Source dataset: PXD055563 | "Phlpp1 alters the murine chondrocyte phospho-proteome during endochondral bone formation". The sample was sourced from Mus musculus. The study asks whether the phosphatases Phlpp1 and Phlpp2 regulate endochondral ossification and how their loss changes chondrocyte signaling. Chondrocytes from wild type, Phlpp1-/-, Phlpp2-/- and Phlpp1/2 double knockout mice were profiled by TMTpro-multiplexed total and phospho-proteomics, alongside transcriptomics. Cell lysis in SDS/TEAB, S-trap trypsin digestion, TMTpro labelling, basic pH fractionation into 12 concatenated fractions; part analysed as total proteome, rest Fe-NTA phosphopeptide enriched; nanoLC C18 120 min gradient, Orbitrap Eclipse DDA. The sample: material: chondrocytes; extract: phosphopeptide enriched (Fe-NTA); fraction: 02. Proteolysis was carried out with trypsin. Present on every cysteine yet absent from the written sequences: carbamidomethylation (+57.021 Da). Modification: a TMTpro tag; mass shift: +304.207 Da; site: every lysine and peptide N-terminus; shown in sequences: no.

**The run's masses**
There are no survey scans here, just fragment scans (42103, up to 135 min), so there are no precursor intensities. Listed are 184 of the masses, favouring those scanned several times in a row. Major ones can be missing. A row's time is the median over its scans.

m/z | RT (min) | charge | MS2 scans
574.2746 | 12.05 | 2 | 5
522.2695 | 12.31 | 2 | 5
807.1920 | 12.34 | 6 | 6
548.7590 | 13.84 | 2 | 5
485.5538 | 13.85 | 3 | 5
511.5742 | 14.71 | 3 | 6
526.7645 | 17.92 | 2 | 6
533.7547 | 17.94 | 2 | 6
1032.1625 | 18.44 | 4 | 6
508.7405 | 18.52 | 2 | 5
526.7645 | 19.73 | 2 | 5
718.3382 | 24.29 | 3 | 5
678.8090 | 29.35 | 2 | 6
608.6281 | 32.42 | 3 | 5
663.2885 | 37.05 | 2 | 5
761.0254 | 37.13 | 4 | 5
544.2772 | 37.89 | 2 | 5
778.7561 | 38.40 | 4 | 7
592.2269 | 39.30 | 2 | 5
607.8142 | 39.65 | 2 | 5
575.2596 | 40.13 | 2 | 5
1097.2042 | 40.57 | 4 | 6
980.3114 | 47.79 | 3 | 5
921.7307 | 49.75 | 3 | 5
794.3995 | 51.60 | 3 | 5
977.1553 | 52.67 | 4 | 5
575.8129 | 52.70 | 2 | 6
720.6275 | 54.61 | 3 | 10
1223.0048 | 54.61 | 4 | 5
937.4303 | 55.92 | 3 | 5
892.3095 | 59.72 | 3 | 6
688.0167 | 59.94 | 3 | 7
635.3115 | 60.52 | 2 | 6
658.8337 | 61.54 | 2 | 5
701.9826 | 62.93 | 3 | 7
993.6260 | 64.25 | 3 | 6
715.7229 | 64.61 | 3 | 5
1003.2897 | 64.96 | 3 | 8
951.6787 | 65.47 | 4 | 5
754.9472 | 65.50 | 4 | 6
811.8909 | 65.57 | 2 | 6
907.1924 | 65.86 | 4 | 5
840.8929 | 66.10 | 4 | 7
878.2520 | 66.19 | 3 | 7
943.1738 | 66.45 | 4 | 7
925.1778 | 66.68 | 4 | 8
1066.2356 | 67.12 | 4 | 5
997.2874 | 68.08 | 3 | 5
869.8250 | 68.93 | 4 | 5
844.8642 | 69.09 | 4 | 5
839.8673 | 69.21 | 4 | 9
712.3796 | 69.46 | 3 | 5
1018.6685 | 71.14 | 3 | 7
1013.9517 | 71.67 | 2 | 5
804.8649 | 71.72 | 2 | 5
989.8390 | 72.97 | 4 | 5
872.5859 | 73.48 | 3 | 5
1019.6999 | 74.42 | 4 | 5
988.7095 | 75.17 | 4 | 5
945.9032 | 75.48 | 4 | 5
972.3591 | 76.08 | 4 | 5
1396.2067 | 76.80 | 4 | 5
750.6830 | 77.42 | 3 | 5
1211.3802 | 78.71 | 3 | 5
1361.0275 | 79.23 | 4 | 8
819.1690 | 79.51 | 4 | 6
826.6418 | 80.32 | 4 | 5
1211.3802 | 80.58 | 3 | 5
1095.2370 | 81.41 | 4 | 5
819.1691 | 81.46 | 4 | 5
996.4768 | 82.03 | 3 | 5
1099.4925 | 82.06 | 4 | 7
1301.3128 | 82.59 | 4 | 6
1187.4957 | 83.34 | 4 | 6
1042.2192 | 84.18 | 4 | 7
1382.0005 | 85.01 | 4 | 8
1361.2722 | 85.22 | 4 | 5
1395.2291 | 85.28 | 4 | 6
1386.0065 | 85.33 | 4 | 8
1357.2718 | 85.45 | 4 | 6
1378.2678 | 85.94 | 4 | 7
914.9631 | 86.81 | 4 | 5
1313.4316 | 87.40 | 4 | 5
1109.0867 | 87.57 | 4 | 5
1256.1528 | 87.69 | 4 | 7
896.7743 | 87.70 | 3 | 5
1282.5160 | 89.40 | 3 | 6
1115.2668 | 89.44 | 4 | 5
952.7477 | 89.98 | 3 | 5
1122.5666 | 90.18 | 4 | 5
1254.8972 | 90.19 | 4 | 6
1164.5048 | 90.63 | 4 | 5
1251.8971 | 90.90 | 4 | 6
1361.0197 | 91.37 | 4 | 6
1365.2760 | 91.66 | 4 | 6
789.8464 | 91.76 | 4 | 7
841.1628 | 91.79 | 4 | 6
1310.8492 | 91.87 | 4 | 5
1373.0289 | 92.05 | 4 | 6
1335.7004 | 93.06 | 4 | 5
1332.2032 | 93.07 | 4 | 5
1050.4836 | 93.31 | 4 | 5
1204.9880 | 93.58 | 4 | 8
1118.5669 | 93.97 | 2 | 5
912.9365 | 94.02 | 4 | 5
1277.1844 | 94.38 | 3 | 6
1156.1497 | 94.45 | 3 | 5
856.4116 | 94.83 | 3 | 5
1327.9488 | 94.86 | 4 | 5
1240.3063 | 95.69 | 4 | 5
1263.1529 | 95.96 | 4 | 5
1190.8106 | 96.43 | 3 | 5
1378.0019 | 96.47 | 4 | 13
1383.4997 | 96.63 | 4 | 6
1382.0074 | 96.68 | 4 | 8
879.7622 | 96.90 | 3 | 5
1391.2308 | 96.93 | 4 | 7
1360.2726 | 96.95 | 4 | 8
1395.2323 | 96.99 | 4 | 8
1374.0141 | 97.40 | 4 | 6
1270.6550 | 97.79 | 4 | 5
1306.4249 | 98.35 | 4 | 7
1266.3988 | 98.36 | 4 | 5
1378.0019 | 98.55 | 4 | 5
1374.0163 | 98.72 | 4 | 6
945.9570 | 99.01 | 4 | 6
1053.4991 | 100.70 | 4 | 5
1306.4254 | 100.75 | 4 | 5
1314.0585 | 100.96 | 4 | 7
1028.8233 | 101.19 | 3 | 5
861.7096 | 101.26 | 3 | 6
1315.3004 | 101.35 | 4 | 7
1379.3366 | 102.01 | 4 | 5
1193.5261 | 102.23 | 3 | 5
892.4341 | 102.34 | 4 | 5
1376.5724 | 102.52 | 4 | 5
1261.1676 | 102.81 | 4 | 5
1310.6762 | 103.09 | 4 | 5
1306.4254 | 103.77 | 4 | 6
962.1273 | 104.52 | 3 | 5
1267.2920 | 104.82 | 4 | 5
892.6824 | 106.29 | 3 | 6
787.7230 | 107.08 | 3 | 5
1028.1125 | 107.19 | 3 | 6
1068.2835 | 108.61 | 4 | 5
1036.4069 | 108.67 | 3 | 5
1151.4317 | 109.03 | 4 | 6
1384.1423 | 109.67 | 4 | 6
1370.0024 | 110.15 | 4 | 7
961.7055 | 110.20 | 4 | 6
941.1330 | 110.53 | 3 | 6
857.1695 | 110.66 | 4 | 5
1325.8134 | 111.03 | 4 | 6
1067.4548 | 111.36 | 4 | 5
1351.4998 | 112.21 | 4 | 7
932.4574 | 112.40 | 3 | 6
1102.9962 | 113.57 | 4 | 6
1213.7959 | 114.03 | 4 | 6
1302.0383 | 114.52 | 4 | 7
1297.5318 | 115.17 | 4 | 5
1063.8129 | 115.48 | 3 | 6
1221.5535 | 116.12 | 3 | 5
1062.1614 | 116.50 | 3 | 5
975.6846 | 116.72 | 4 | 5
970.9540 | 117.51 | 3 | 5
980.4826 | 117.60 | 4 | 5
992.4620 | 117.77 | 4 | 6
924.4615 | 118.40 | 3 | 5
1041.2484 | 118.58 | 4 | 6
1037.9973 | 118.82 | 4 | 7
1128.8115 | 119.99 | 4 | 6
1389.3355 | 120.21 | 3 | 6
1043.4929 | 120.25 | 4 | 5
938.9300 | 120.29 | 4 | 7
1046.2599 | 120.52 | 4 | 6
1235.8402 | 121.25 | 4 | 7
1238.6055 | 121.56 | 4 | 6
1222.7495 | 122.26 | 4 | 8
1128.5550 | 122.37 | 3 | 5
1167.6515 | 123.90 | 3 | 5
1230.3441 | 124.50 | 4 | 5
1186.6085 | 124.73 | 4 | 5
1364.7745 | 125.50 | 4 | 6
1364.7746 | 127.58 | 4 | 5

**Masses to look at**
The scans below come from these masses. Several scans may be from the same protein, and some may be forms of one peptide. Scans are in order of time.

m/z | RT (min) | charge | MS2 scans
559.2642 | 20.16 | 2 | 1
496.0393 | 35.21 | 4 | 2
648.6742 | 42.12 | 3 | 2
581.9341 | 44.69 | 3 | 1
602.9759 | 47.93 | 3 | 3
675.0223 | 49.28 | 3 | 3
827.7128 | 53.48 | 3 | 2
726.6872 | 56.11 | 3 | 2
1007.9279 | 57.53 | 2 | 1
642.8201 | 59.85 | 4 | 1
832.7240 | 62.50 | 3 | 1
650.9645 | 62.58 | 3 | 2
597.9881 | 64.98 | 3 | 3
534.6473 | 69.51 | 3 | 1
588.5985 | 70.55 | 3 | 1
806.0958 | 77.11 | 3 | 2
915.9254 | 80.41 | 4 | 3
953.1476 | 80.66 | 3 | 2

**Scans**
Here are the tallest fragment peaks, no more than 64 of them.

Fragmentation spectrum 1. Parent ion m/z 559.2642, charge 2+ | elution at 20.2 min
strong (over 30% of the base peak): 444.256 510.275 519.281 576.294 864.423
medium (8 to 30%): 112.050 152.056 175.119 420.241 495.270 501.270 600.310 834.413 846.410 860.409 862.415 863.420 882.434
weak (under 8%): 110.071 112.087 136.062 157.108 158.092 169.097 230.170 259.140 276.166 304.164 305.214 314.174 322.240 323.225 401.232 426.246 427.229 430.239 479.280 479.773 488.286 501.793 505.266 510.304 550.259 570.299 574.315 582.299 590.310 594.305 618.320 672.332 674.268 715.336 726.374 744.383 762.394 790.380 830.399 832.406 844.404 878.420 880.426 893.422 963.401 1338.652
Matched peaks:
mz,ion
112.087,immonium R-NH3
157.108,y1-H2O
158.092,y1-NH3
169.097,internal PA
175.119,y1
259.140,y2-NH3
276.166,y2
305.214,whole tag
420.241,b1
426.246,y4-H2O
427.229,y4-NH3
444.256,y4
479.280,a2
510.275,prec-H3PO4²⁺
550.259,prec-H2O²⁺
576.294,b3-H3PO4
600.310,y6-H3PO4
674.268,b3
744.383,b5-H3PO4
Plausible peptides:
- DSS[Phospho]PATR (0.90)
- DS[Phospho]SPATR (0.05)
The peaks do not settle the modification site.

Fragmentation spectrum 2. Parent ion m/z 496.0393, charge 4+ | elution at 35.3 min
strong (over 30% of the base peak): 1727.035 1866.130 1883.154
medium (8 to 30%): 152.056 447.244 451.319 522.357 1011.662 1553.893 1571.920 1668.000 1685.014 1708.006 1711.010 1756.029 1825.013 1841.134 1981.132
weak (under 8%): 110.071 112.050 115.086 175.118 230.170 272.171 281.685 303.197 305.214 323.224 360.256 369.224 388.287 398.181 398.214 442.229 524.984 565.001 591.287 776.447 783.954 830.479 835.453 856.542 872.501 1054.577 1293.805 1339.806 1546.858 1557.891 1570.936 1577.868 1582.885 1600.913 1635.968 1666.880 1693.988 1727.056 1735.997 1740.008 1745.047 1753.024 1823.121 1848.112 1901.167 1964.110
Matched peaks:
mz,ion
175.118,y1
272.171,y2
305.214,whole tag
369.224,y3
872.501,b5-H3PO4
1011.662,y6
1293.805,y9-H3PO4
1981.132,prec
Plausible peptides:
- RES[Phospho]GRPIKPPR (0.90)

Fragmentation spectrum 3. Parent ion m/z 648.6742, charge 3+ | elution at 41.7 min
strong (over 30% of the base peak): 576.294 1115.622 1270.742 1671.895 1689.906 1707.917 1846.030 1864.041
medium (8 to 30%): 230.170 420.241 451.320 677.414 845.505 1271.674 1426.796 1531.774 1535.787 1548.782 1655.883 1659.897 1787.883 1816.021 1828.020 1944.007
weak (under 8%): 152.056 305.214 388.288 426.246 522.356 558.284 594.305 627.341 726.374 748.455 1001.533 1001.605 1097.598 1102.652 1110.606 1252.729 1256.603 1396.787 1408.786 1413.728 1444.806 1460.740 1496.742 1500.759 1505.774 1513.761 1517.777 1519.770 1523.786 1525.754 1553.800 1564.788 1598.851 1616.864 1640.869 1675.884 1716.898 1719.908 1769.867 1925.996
Relative to scan 1, the neutral mass is about 826.49 Da heavier. The peaks in common include scan 1's b1. Moved by the same mass: scan 1's y1 to 1001.605 (y6 here), y2 to 1102.652 (y7 here), y4 to 1270.742 (y9 here).
Matched peaks:
mz,ion
305.214,whole tag
420.241,b1
426.246,internal PATR
451.320,y1
576.294,b3-H3PO4
677.414,y3
748.455,y4
845.505,y5
1001.533,b7-H3PO4
1001.605,y6
1102.652,y7
1252.729,y9-H2O
1270.742,y9
1426.796,y11-H3PO4
1944.007,prec
Plausible peptides:
- DSS[Phospho]PATRPAPEK (0.75)
- DSSPAT[Phospho]RPAPEK (0.20)
The peaks do not settle the modification site.

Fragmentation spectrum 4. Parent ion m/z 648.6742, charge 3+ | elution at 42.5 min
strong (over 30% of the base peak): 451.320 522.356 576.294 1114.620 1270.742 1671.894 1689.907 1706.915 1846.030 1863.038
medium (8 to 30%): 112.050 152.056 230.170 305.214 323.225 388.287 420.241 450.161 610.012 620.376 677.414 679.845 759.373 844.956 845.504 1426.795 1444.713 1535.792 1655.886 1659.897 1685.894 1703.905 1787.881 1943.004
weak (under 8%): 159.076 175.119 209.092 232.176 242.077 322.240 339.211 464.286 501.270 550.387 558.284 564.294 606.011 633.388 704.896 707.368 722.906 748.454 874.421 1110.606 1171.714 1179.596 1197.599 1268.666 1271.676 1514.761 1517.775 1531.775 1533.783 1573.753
Matched peaks:
mz,ion
305.214,whole tag
339.211,y3²⁺
420.241,b1
451.320,y1
501.270,b7-H3PO4²⁺
576.294,b3-H3PO4
677.414,y3
748.454,y4
845.504,y5
1270.742,y9
1426.795,y11-H3PO4
Plausible peptides:
- DSS[Phospho]PATRPAPEK (0.90)
- DS[Phospho]SPATRPAPEK (0.10)
The peaks do not settle the modification site.

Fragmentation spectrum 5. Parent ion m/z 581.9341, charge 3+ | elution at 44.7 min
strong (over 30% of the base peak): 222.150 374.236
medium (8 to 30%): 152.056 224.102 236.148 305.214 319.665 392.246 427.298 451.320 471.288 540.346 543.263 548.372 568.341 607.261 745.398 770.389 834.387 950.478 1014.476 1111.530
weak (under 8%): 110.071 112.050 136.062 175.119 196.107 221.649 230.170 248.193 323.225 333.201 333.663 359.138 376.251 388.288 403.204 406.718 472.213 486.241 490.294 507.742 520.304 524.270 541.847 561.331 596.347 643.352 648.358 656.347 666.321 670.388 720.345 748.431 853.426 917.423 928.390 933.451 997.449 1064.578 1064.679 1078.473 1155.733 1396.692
Matched peaks:
mz,ion
175.119,y1
305.214,whole tag
403.204,y3
471.288,b2-H3PO4
472.213,b1
486.241,y4-CH4SO
543.263,y5-CH4SO
568.341,b3-H3PO4
607.261,y5
656.347,y6-CH4SO
666.321,b3
720.345,y6
770.389,y7-CH4SO
834.387,y7
917.423,y8-CH4SO
1014.476,y9-CH4SO
1078.473,y9
1111.530,y10-CH4SO
Plausible peptides:
- S[Phospho]PPPM[Oxidation]NLGM[Oxidation]NNR (0.99)

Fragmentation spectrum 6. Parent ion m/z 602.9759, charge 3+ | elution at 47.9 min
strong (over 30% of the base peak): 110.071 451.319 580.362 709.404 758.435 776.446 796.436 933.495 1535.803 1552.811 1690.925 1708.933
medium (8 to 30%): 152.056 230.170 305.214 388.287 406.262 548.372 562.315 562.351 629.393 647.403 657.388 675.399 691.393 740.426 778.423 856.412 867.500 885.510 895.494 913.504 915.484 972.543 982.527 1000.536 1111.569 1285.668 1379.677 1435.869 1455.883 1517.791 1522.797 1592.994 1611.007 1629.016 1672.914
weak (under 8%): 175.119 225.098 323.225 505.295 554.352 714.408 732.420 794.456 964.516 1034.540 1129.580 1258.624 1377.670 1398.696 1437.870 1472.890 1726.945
Matched peaks:
mz,ion
110.071,immonium H
225.098,internal HS
305.214,whole tag
406.262,b1
451.319,y1
562.315,b3-H3PO4
562.351,y2-H2O
580.362,y2
675.399,b4-H3PO4
691.393,y3-H2O
709.404,y3
776.446,b5-H3PO4
778.423,y4-H2O
796.436,y4
856.412,b5-H2O
913.504,b6-H3PO4
915.484,y5-H2O
933.495,y5
1000.536,b7-H3PO4
1034.540,y6
1129.580,b8-H3PO4
1258.624,b9-H3PO4
Plausible peptides:
- TS[Phospho]SLTHSEEK (0.65)
- TSS[Phospho]LTHSEEK (0.35)
The peaks do not settle the modification site.

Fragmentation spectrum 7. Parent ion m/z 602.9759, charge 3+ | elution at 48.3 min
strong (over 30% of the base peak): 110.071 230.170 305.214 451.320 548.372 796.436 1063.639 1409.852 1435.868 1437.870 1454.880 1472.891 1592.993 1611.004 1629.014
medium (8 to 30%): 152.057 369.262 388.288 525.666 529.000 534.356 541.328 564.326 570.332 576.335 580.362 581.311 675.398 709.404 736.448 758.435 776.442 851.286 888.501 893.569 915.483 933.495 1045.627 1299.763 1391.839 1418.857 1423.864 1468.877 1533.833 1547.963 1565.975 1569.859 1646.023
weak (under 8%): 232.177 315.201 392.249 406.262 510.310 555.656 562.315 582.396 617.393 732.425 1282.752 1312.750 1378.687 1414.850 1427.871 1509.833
Matched peaks:
mz,ion
110.071,immonium H
305.214,whole tag
406.262,b1
451.320,y1
562.315,b3-H3PO4
580.362,y2
675.398,b4-H3PO4
709.404,y3
776.442,b5-H3PO4
796.436,y4
915.483,y5-H2O
933.495,y5
Plausible peptides:
- TS[Phospho]SLTHSEEK (0.65)
- TSS[Phospho]LTHSEEK (0.30)
The peaks do not settle the modification site.

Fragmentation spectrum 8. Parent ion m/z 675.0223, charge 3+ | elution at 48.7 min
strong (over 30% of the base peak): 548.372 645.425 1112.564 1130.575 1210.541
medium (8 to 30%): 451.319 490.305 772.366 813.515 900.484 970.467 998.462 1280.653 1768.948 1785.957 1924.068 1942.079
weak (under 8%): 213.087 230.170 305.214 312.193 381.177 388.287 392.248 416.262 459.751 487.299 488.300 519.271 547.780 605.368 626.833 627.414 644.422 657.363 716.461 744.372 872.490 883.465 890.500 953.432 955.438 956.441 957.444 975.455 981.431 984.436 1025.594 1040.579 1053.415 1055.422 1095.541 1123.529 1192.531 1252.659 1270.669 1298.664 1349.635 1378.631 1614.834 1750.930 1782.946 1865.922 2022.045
Matched peaks:
mz,ion
213.087,internal PD
305.214,whole tag
381.177,internal PDPA
392.248,b1
451.319,y1
548.372,y2
605.368,b3
627.414,y3-H2O
645.425,y3
716.461,y4
744.372,a4
772.366,b4
813.515,y5
900.484,b6-H3PO4
970.467,a6
981.431,b6-NH3
998.462,b6
1025.594,y7
1112.564,b8-H3PO4
1192.531,b8-H2O
1210.541,b8
1280.653,b10-H3PO4
1378.631,b10
Plausible peptides:
- SGRS[Phospho]PEPDPAPPK (0.99)

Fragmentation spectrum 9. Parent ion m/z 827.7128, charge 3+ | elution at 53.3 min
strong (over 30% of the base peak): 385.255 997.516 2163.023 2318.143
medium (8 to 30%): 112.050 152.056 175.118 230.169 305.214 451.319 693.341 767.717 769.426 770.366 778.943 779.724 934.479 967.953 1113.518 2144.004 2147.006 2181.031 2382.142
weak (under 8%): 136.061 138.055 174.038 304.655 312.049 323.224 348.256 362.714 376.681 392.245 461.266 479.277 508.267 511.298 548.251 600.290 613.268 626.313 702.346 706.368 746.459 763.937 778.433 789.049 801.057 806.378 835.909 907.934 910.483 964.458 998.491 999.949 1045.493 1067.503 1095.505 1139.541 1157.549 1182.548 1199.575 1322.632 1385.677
Matched peaks:
mz,ion
175.118,y1
305.214,whole tag
362.714,y7-H3PO4²⁺
385.255,y3
392.245,b1
461.266,b2-H2O
479.277,b2
511.298,y5-H3PO4
548.251,y10²⁺
600.290,y12-H3PO4²⁺
626.313,b3
693.341,y14-H3PO4²⁺
706.368,b5-CH4SO
770.366,b5
806.378,prec-CH4SO³⁺
835.909,y17-H3PO4²⁺
910.483,y9-H3PO4
934.479,b7-CH4SO
997.516,y10-H3PO4
999.949,b18-H3PO4²⁺
1067.503,b8-H2O
1199.575,y12-H3PO4
1322.632,b11-CH4SO
1385.677,y14-H3PO4
Plausible peptides:
- SSM[Oxidation]SGLDSVSDSGEGRGS[Phospho]PLR (0.99)

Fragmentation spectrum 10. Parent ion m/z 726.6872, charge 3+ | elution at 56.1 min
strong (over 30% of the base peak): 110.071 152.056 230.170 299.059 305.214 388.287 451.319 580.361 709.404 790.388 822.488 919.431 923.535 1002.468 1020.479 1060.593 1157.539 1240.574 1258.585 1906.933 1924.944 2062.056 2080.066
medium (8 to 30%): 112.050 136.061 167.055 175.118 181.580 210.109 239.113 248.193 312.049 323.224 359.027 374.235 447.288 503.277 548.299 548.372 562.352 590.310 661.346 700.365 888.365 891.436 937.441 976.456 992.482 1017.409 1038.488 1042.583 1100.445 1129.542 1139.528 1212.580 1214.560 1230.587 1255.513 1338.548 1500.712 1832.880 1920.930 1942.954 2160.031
Matched peaks:
mz,ion
110.071,immonium H
239.113,internal TH
305.214,whole tag
451.319,y1
503.277,b2-H3PO4
562.352,y2-H2O
580.361,y2
590.310,b3-H3PO4
661.346,b4-H3PO4
709.404,y3
790.388,b5-H3PO4
822.488,y4
888.365,b5
919.431,b6-H3PO4
923.535,y5
1017.409,b6
1020.479,b7-H3PO4
1042.583,y6-H2O
1060.593,y6
1100.445,b7-H2O
1157.539,b8-H3PO4
1255.513,b8
1258.585,b9-H3PO4
1338.548,b9-H2O
1500.712,b11-H3PO4
Plausible peptides:
- S[Phospho]ESAEETHTLEEK (0.95)

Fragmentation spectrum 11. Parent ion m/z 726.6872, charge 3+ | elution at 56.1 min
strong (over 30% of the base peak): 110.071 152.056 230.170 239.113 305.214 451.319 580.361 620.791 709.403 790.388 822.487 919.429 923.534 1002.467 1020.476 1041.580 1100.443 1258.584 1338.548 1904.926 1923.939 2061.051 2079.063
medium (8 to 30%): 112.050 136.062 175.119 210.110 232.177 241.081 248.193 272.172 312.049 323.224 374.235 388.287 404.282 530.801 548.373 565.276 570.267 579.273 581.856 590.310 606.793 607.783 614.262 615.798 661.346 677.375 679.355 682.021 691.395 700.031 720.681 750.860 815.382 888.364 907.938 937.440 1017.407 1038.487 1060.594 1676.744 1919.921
Same precursor as scan 10 and at about the same time. Shared peaks include scan 10's b5, b6, y1, y2, y3, y4, y5 and y6.
Matched peaks:
mz,ion
110.071,immonium H
239.113,internal TH
305.214,whole tag
451.319,y1
530.801,y6²⁺
579.273,b8-H3PO4²⁺
580.361,y2
590.310,b3-H3PO4
661.346,b4-H3PO4
691.395,y3-H2O
709.403,y3
720.681,prec-H2O³⁺
750.860,b11-H3PO4²⁺
790.388,b5-H3PO4
815.382,b12-H3PO4²⁺
822.487,y4
888.364,b5
919.429,b6-H3PO4
923.534,y5
1017.407,b6
1020.476,b7-H3PO4
1060.594,y6
1100.443,b7-H2O
1258.584,b9-H3PO4
1338.548,b9-H2O
Plausible peptides:
- S[Phospho]ESAEETHTLEEK (0.90)
- SES[Phospho]AEETHTLEEK (0.05)
The peaks do not settle the modification site.

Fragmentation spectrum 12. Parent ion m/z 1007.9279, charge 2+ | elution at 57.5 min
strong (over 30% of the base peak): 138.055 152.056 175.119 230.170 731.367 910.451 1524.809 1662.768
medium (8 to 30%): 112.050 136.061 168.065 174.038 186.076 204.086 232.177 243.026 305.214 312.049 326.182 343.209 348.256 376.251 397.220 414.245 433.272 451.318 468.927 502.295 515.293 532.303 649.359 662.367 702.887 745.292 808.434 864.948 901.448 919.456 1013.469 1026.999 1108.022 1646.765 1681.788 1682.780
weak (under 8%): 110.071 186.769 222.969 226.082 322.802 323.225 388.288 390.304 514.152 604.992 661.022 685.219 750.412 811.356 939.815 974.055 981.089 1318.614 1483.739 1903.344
Matched peaks:
mz,ion
175.119,y1
305.214,whole tag
326.182,y3-NH3
343.209,y3
348.256,a1
376.251,b1
397.220,y4-NH3
414.245,y4
433.272,b2
502.295,b3-H3PO4
515.293,y5
649.359,b4-H3PO4
731.367,y7
750.412,b5-H3PO4
Plausible peptides:
- AGS[Phospho]FTGPS[Phospho]DSETAPAR (0.75)
- AGS[Phospho]FT[Phospho]GPSDSETAPAR (0.10)
- AGSFT[Phospho]GPS[Phospho]DSETAPAR (0.10)
The peaks do not settle the modification site.

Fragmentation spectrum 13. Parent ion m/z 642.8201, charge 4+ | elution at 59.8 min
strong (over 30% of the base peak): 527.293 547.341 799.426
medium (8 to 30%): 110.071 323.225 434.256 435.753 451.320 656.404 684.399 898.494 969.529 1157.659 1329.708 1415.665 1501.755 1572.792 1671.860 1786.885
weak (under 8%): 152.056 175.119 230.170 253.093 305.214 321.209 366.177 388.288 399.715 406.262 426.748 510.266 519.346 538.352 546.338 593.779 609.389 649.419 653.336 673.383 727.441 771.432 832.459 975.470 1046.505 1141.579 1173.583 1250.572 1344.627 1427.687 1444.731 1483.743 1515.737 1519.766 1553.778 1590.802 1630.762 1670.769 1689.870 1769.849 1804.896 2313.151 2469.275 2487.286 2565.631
Matched peaks:
mz,ion
110.071,immonium H
253.093,internal HD
305.214,whole tag
366.177,internal IHD
406.262,a1
434.256,b1
519.346,a2
547.341,b2
656.404,a3
684.399,b3
771.432,a4
799.426,b4
898.494,b5
969.529,b6
1141.579,b8
1769.849,y19
Plausible peptides:
- EIHDVAGDGDSLGSPGPTRSPSL (0.70)

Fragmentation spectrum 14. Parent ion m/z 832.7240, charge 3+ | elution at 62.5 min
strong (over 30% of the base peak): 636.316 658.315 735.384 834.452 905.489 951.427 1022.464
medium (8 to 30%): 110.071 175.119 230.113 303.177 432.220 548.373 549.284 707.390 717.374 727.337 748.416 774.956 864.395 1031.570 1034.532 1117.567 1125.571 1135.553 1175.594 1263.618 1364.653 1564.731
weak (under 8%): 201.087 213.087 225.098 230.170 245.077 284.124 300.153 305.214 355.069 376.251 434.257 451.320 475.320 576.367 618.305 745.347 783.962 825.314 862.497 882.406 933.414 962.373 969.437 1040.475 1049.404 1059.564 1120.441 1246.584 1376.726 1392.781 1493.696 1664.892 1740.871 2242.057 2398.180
Matched peaks:
mz,ion
110.071,immonium H
175.119,y1
201.087,internal AE
225.098,internal SH
230.113,internal TQ
300.153,internal VAE
303.177,y2
305.214,whole tag
432.220,y3
434.257,b1
549.284,b2
618.305,b3-H2O
636.316,b3
658.315,y5
707.390,a4
717.374,b4-H2O
727.337,y6-H3PO4
735.384,b4
825.314,y6
834.452,b5
864.395,y7-H3PO4
905.489,b6
951.427,y8-H3PO4
962.373,y7
1022.464,y9-H3PO4
1034.532,b7
1049.404,y8
1117.567,b8-H2O
1120.441,y9
1135.553,y10-H3PO4
1364.653,y12-H3PO4
1376.726,b10
1493.696,y13-H3PO4
1564.731,y14-H3PO4
1740.871,b14-H3PO4
Plausible peptides:
- EDSVVAETQLASHS[Phospho]PEEQR (0.99)

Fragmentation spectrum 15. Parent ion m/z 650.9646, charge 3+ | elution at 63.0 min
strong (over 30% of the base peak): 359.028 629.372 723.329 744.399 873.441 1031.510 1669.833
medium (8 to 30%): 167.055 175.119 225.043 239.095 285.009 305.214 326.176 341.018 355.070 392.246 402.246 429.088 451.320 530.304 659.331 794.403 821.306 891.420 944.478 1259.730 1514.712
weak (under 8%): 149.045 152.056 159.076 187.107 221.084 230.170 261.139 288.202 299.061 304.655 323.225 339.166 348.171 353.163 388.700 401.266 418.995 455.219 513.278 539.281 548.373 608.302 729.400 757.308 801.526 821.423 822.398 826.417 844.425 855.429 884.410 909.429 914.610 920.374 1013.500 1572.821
Matched peaks:
mz,ion
159.076,internal SA
175.119,y1
187.107,internal VS
288.202,y2
305.214,whole tag
392.246,b1
402.246,y3
513.278,y4-NH3
530.304,y4
539.281,b2
608.302,b3-H3PO4
629.372,y5
723.329,b4-H3PO4
744.399,y6
757.308,b4-CH4SO
821.306,b4
822.398,b5-H3PO4
855.429,y7-H2O
873.441,y7
909.429,b6-H3PO4
920.374,b5
944.478,y8
1013.500,y9-H2O
1031.510,y9
Plausible peptides:
- SM[Oxidation]S[Phospho]DVSAEDVQNLR (0.99)

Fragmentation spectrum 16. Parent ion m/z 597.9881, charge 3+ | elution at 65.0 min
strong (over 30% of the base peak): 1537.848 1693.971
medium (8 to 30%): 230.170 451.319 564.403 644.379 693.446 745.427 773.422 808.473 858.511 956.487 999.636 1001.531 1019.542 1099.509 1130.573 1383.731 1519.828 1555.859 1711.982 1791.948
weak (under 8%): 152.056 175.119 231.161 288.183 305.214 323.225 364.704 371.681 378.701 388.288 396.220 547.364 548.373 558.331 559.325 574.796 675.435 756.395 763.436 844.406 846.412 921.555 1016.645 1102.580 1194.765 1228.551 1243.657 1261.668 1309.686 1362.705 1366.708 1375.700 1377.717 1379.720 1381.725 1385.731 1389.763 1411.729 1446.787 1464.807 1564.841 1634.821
Matched peaks:
mz,ion
231.161,b1²⁺
288.183,b2²⁺
305.214,whole tag
371.681,b3²⁺
451.319,y1
547.364,a2
558.331,b2-NH3
564.403,y2
644.379,b3-H3PO4
675.435,y3-H2O
693.446,y3
773.422,b4-H3PO4
808.473,y4
921.555,y5
1001.531,b6-H3PO4
1099.509,b6
1130.573,b7-H3PO4
1228.551,b7
1243.657,b8-H3PO4
1791.948,prec
Plausible peptides:
- RNS[Phospho]EIDELK (0.99)

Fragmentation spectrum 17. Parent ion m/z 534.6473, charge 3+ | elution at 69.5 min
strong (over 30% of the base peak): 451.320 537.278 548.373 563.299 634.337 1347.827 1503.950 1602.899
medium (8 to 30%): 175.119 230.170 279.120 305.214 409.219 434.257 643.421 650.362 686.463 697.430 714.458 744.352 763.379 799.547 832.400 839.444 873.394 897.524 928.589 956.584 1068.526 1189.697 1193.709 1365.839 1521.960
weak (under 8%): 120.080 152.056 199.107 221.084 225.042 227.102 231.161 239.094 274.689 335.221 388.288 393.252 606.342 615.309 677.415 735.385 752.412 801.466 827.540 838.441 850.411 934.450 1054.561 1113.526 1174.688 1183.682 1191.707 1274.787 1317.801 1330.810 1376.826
Matched peaks:
mz,ion
231.161,b1²⁺
274.689,y2²⁺
305.214,whole tag
451.320,y1
548.373,y2
643.421,b3-H3PO4
677.415,y3
714.458,b4-H3PO4
801.466,prec²⁺
827.540,b5-H3PO4
956.584,b6-H3PO4
1054.561,b6
Plausible peptides:
- RIS[Phospho]AIEPK (0.99)
Further peaks fit a co-eluting peptide: EEAESTLQSFR, 3+, precursor 534.28. Ions: y1 175.119, y3 409.219, y4 537.278, b2 563.299, b3 634.337, y5 650.362, b4 763.379, y7 838.441, b5 850.411

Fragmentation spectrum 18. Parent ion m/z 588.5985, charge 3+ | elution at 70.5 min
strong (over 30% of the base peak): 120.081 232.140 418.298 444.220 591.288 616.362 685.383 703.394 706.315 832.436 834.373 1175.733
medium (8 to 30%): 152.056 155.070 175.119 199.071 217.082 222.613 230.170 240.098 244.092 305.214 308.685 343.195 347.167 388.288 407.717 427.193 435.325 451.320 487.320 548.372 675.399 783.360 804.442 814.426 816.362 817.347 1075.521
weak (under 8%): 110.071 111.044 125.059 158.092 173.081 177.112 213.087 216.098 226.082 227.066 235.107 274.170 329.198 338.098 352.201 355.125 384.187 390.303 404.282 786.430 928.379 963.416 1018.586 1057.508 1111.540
Matched peaks:
mz,ion
120.081,immonium F
158.092,y1-NH3
175.119,y1
199.071,internal ES-H2O
213.087,internal PD
216.098,internal QD-CO
217.082,internal ES
222.613,y4²⁺
232.140,y2
244.092,internal QD
305.214,whole tag
347.167,y3
390.303,a1
418.298,b1
427.193,y4-NH3
444.220,y4
487.320,b2-H3PO4
591.288,y5
616.362,b3-H3PO4
703.394,b4-H3PO4
706.315,y6
783.360,b4-H2O
816.362,y7-H2O
817.347,y7-NH3
832.436,b5-H3PO4
834.373,y7
963.416,y8
1075.521,b7-H3PO4
Plausible peptides:
- LS[Phospho]ESEQDFPDGR (0.99)

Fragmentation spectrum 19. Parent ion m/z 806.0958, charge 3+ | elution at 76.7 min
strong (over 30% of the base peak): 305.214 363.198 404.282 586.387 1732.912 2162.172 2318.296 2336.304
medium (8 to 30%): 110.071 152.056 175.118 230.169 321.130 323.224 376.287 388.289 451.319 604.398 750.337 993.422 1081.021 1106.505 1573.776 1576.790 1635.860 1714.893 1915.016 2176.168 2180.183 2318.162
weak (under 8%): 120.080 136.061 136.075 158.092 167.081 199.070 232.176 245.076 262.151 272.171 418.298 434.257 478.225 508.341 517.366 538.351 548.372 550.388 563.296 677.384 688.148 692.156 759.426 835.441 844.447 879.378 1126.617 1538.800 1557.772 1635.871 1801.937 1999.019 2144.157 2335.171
Matched peaks:
mz,ion
158.092,y1-NH3
175.118,y1
262.151,y2
305.214,whole tag
363.198,y3
376.287,a1
404.282,b1
478.225,y4
517.366,b2
586.387,b3-H3PO4
750.337,y7
879.378,y8
993.422,y9
1106.505,y10
1538.800,y11
1635.860,y12
1714.893,y13-H2O
1732.912,y13
1801.937,y14-H3PO4
1915.016,y15-H3PO4
Plausible peptides:
- VLS[Phospho]PPKLNEANSDTSR (0.99)

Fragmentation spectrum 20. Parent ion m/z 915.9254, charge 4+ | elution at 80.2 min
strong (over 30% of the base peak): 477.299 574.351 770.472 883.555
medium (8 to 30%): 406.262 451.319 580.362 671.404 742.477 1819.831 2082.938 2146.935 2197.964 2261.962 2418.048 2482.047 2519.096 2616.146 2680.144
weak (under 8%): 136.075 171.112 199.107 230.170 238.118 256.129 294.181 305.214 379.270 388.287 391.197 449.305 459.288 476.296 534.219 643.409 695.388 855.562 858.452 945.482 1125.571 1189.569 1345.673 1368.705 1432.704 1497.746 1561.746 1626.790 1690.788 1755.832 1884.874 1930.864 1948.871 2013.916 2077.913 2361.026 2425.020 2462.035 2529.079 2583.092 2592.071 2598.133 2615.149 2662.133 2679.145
Matched peaks:
mz,ion
136.075,immonium Y
171.112,internal PT-CO
199.107,internal PT
238.118,internal PTG-H2O
256.129,internal PTG
294.181,internal PPV
305.214,whole tag
406.262,b1
449.305,a2
451.319,y1
459.288,b2-H2O
477.299,b2
534.219,internal PTGYD
574.351,b3
580.362,y2
643.409,a4
671.404,b4
695.388,y3
742.477,a5
770.472,b5
855.562,a6
858.452,y4
883.555,b6
945.482,y5
1125.571,y7-CH4SO
1189.569,y7
1345.673,y8
1368.705,y9-CH4SO
1432.704,y9
1497.746,y10-CH4SO
1561.746,y10
1626.790,y11-CH4SO
1690.788,y11
1755.832,y12-CH4SO
1819.831,y12
1884.874,y13-CH4SO
1930.864,y13-H2O
1948.871,y13
2013.916,y14-CH4SO
2077.913,y14
2146.935,y15-H3PO4
2261.962,y16-H3PO4
2425.020,y17-H3PO4
2482.047,y18-H3PO4
2583.092,y19-H3PO4
2680.144,y20-H3PO4
Plausible peptides:
- TAPPVLPTGYDS[Phospho]EEEEESRPM[Oxidation]SYDEK (0.90)
- TAPPVLPT[Phospho]GYDSEEEEESRPM[Oxidation]SYDEK (0.05)
The peaks do not settle the modification site.

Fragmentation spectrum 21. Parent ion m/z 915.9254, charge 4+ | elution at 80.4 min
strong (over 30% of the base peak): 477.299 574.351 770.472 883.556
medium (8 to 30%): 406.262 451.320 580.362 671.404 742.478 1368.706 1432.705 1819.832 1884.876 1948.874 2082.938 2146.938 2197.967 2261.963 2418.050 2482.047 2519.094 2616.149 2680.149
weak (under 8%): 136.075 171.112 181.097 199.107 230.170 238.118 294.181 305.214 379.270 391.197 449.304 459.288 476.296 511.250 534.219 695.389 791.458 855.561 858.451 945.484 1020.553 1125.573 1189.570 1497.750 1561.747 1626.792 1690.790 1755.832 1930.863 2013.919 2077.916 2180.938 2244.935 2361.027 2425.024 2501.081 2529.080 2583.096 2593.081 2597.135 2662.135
The same precursor as scan 20 and at about the same time. The peaks in common include that scan's y5, y7, y9, y10, y11, y12, y13 and y14.
Matched peaks:
mz,ion
136.075,immonium Y
171.112,internal PT-CO
181.097,internal PT-H2O
199.107,internal PT
294.181,internal PPV
305.214,whole tag
406.262,b1
449.304,a2
451.320,y1
459.288,b2-H2O
477.299,b2
534.219,internal PTGYD
574.351,b3
580.362,y2
671.404,b4
695.389,y3
742.478,a5
770.472,b5
855.561,a6
858.451,y4
883.556,b6
945.484,y5
1125.573,y7-CH4SO
1189.570,y7
1368.706,y9-CH4SO
1432.705,y9
1497.750,y10-CH4SO
1561.747,y10
1626.792,y11-CH4SO
1690.790,y11
1755.832,y12-CH4SO
1819.832,y12
1884.876,y13-CH4SO
1930.863,y13-H2O
1948.874,y13
2013.919,y14-CH4SO
2077.916,y14
2146.938,y15-H3PO4
2244.935,y15
2261.963,y16-H3PO4
2425.024,y17-H3PO4
2482.047,y18-H3PO4
2583.096,y19-H3PO4
2680.149,y20-H3PO4
Plausible peptides:
- TAPPVLPTGYDS[Phospho]EEEEESRPM[Oxidation]SYDEK (0.90)
- TAPPVLPT[Phospho]GYDSEEEEESRPM[Oxidation]SYDEK (0.05)
The peaks do not settle the modification site.

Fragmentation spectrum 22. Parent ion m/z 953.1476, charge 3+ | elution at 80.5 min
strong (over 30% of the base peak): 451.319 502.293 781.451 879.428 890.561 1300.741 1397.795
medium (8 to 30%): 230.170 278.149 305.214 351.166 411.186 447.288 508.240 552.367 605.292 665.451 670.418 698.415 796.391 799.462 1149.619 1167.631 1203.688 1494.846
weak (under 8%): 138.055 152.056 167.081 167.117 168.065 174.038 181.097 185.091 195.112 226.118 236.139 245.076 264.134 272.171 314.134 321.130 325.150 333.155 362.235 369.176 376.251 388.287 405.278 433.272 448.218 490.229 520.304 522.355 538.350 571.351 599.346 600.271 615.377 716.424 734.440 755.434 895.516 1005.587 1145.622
Matched peaks:
mz,ion
167.081,internal PS-H2O
167.117,internal PP-CO
185.091,internal PS
195.112,internal PP
226.118,internal PQ
305.214,whole tag
314.134,internal PTD
362.235,b1
405.278,a2
411.186,internal PPTD
433.272,b2
451.319,y1
502.293,b3-H3PO4
508.240,internal PPPTD
552.367,y2
599.346,b4-H3PO4
600.271,b3
605.292,internal PPPPTD
665.451,y3
698.415,b5-H3PO4
796.391,b5
799.462,b6-H3PO4
879.428,b6-H2O
890.561,y5
1005.587,y6
1203.688,y8
1300.741,y9
1397.795,y10
1494.846,y11
Plausible peptides:
- GAS[Phospho]PVTPSTT[Phospho]PPPPTDPQLTK (0.50)
- GAS[Phospho]PVTPS[Phospho]TTPPPPTDPQLTK (0.30)
- GAS[Phospho]PVTPST[Phospho]TPPPPTDPQLTK (0.15)
- GAS[Phospho]PVT[Phospho]PSTTPPPPTDPQLTK (0.05)
The peaks do not settle the modification site.

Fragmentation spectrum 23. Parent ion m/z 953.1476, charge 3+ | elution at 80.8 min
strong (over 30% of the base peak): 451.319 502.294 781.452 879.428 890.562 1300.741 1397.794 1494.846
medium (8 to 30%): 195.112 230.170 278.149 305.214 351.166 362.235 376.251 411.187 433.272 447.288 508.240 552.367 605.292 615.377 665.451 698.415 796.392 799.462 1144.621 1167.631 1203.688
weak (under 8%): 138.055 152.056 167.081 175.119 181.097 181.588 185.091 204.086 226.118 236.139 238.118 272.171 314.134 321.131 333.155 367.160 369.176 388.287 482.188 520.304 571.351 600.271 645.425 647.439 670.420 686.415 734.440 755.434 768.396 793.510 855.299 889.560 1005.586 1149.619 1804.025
Matched peaks:
mz,ion
167.081,internal PS-H2O
185.091,internal PS
195.112,internal PP
226.118,internal PQ
305.214,whole tag
314.134,internal PTD
362.235,b1
411.187,internal PPTD
433.272,b2
451.319,y1
502.294,b3-H3PO4
508.240,internal PPPTD
552.367,y2
600.271,b3
605.292,internal PPPPTD
647.439,y3-H2O
665.451,y3
698.415,b5-H3PO4
768.396,a5
793.510,y4
796.392,b5
799.462,b6-H3PO4
879.428,b6-H2O
890.562,y5
1005.586,y6
1203.688,y8
1300.741,y9
1397.794,y10
1494.846,y11
Plausible peptides:
- GAS[Phospho]PVTPSTT[Phospho]PPPPTDPQLTK (0.45)
- GAS[Phospho]PVTPS[Phospho]TTPPPPTDPQLTK (0.30)
- GAS[Phospho]PVTPST[Phospho]TPPPPTDPQLTK (0.15)
- GAS[Phospho]PVT[Phospho]PSTTPPPPTDPQLTK (0.10)
The peaks do not settle the modification site.

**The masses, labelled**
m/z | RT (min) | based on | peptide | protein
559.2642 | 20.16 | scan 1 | DSS[Phospho]PATR (site uncertain) | Cep170b
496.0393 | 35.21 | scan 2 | RES[Phospho]GRPIKPPR | Brd2
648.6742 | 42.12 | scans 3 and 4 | DSS[Phospho]PATRPAPEK (site uncertain) | Cep170b
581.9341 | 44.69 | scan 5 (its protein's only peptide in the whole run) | S[Phospho]PPPM[Oxidation]NLGM[Oxidation]NNR | Mef2c (rests on one peptide)
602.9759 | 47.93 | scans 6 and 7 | TS[Phospho]SLTHSEEK (site uncertain) | Ranbp3
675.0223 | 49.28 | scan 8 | SGRS[Phospho]PEPDPAPPK | Cep170b
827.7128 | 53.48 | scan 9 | SSM[Oxidation]SGLDSVSDSGEGRGS[Phospho]PLR | Lmo7
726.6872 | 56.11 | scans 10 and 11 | S[Phospho]ESAEETHTLEEK | Ranbp3
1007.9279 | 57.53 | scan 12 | AGS[Phospho]FTGPS[Phospho]DSETAPAR (site uncertain) | Cep170b
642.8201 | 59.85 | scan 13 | EIHDVAGDGDSLGSPGPTRSPSL (uncertain) | Cep170b, if the peptide is right
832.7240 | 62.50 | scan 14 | EDSVVAETQLASHS[Phospho]PEEQR | Lmo7
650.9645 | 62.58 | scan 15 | SM[Oxidation]S[Phospho]DVSAEDVQNLR | Lmo7
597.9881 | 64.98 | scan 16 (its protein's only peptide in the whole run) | RNS[Phospho]EIDELK | Pcnt (rests on one peptide)
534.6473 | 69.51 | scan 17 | RIS[Phospho]AIEPK | Lmo7
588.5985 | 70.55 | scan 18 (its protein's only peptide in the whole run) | LS[Phospho]ESEQDFPDGR | Bclaf3 (rests on one peptide)
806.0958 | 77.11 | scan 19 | VLS[Phospho]PPKLNEANSDTSR | Ranbp3
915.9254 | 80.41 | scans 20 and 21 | TAPPVLPTGYDS[Phospho]EEEEESRPM[Oxidation]SYDEK (site uncertain) | Brd2
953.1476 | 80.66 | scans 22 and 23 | GAS[Phospho]PVTPSTT[Phospho]PPPPTDPQLTK (site uncertain) | Cep170b

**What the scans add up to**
- Scans 1, 3, 4, 8, 12, 22 and 23: 5 peptides of Centrosomal protein of 170 kDa protein B (Cep170b, Q80U49). These scans cover residues 508-519, 532-552, 840-852 and 1164-1179 of its 1574 residues. Scan 13 may belong here too.
- Scans 2, 20 and 21: 2 peptides of Bromodomain-containing protein 2 (Brd2, Q7JJ13). These scans cover residues 317-327 and 620-645 of its 798 residues.
- Scans 6, 7, 10, 11 and 19: 3 peptides of Ran-binding protein 3 (Ranbp3, Q9CT10). These scans cover residues 56-65, 148-160 and 255-270 of its 491 residues.
- Scans 9, 14, 15 and 17: 4 peptides of LIM domain only 7 (Lmo7, A0AAQ4VMW3). These scans cover residues 246-253, 652-665, 800-818 and 1003-1023 of its 1713 residues.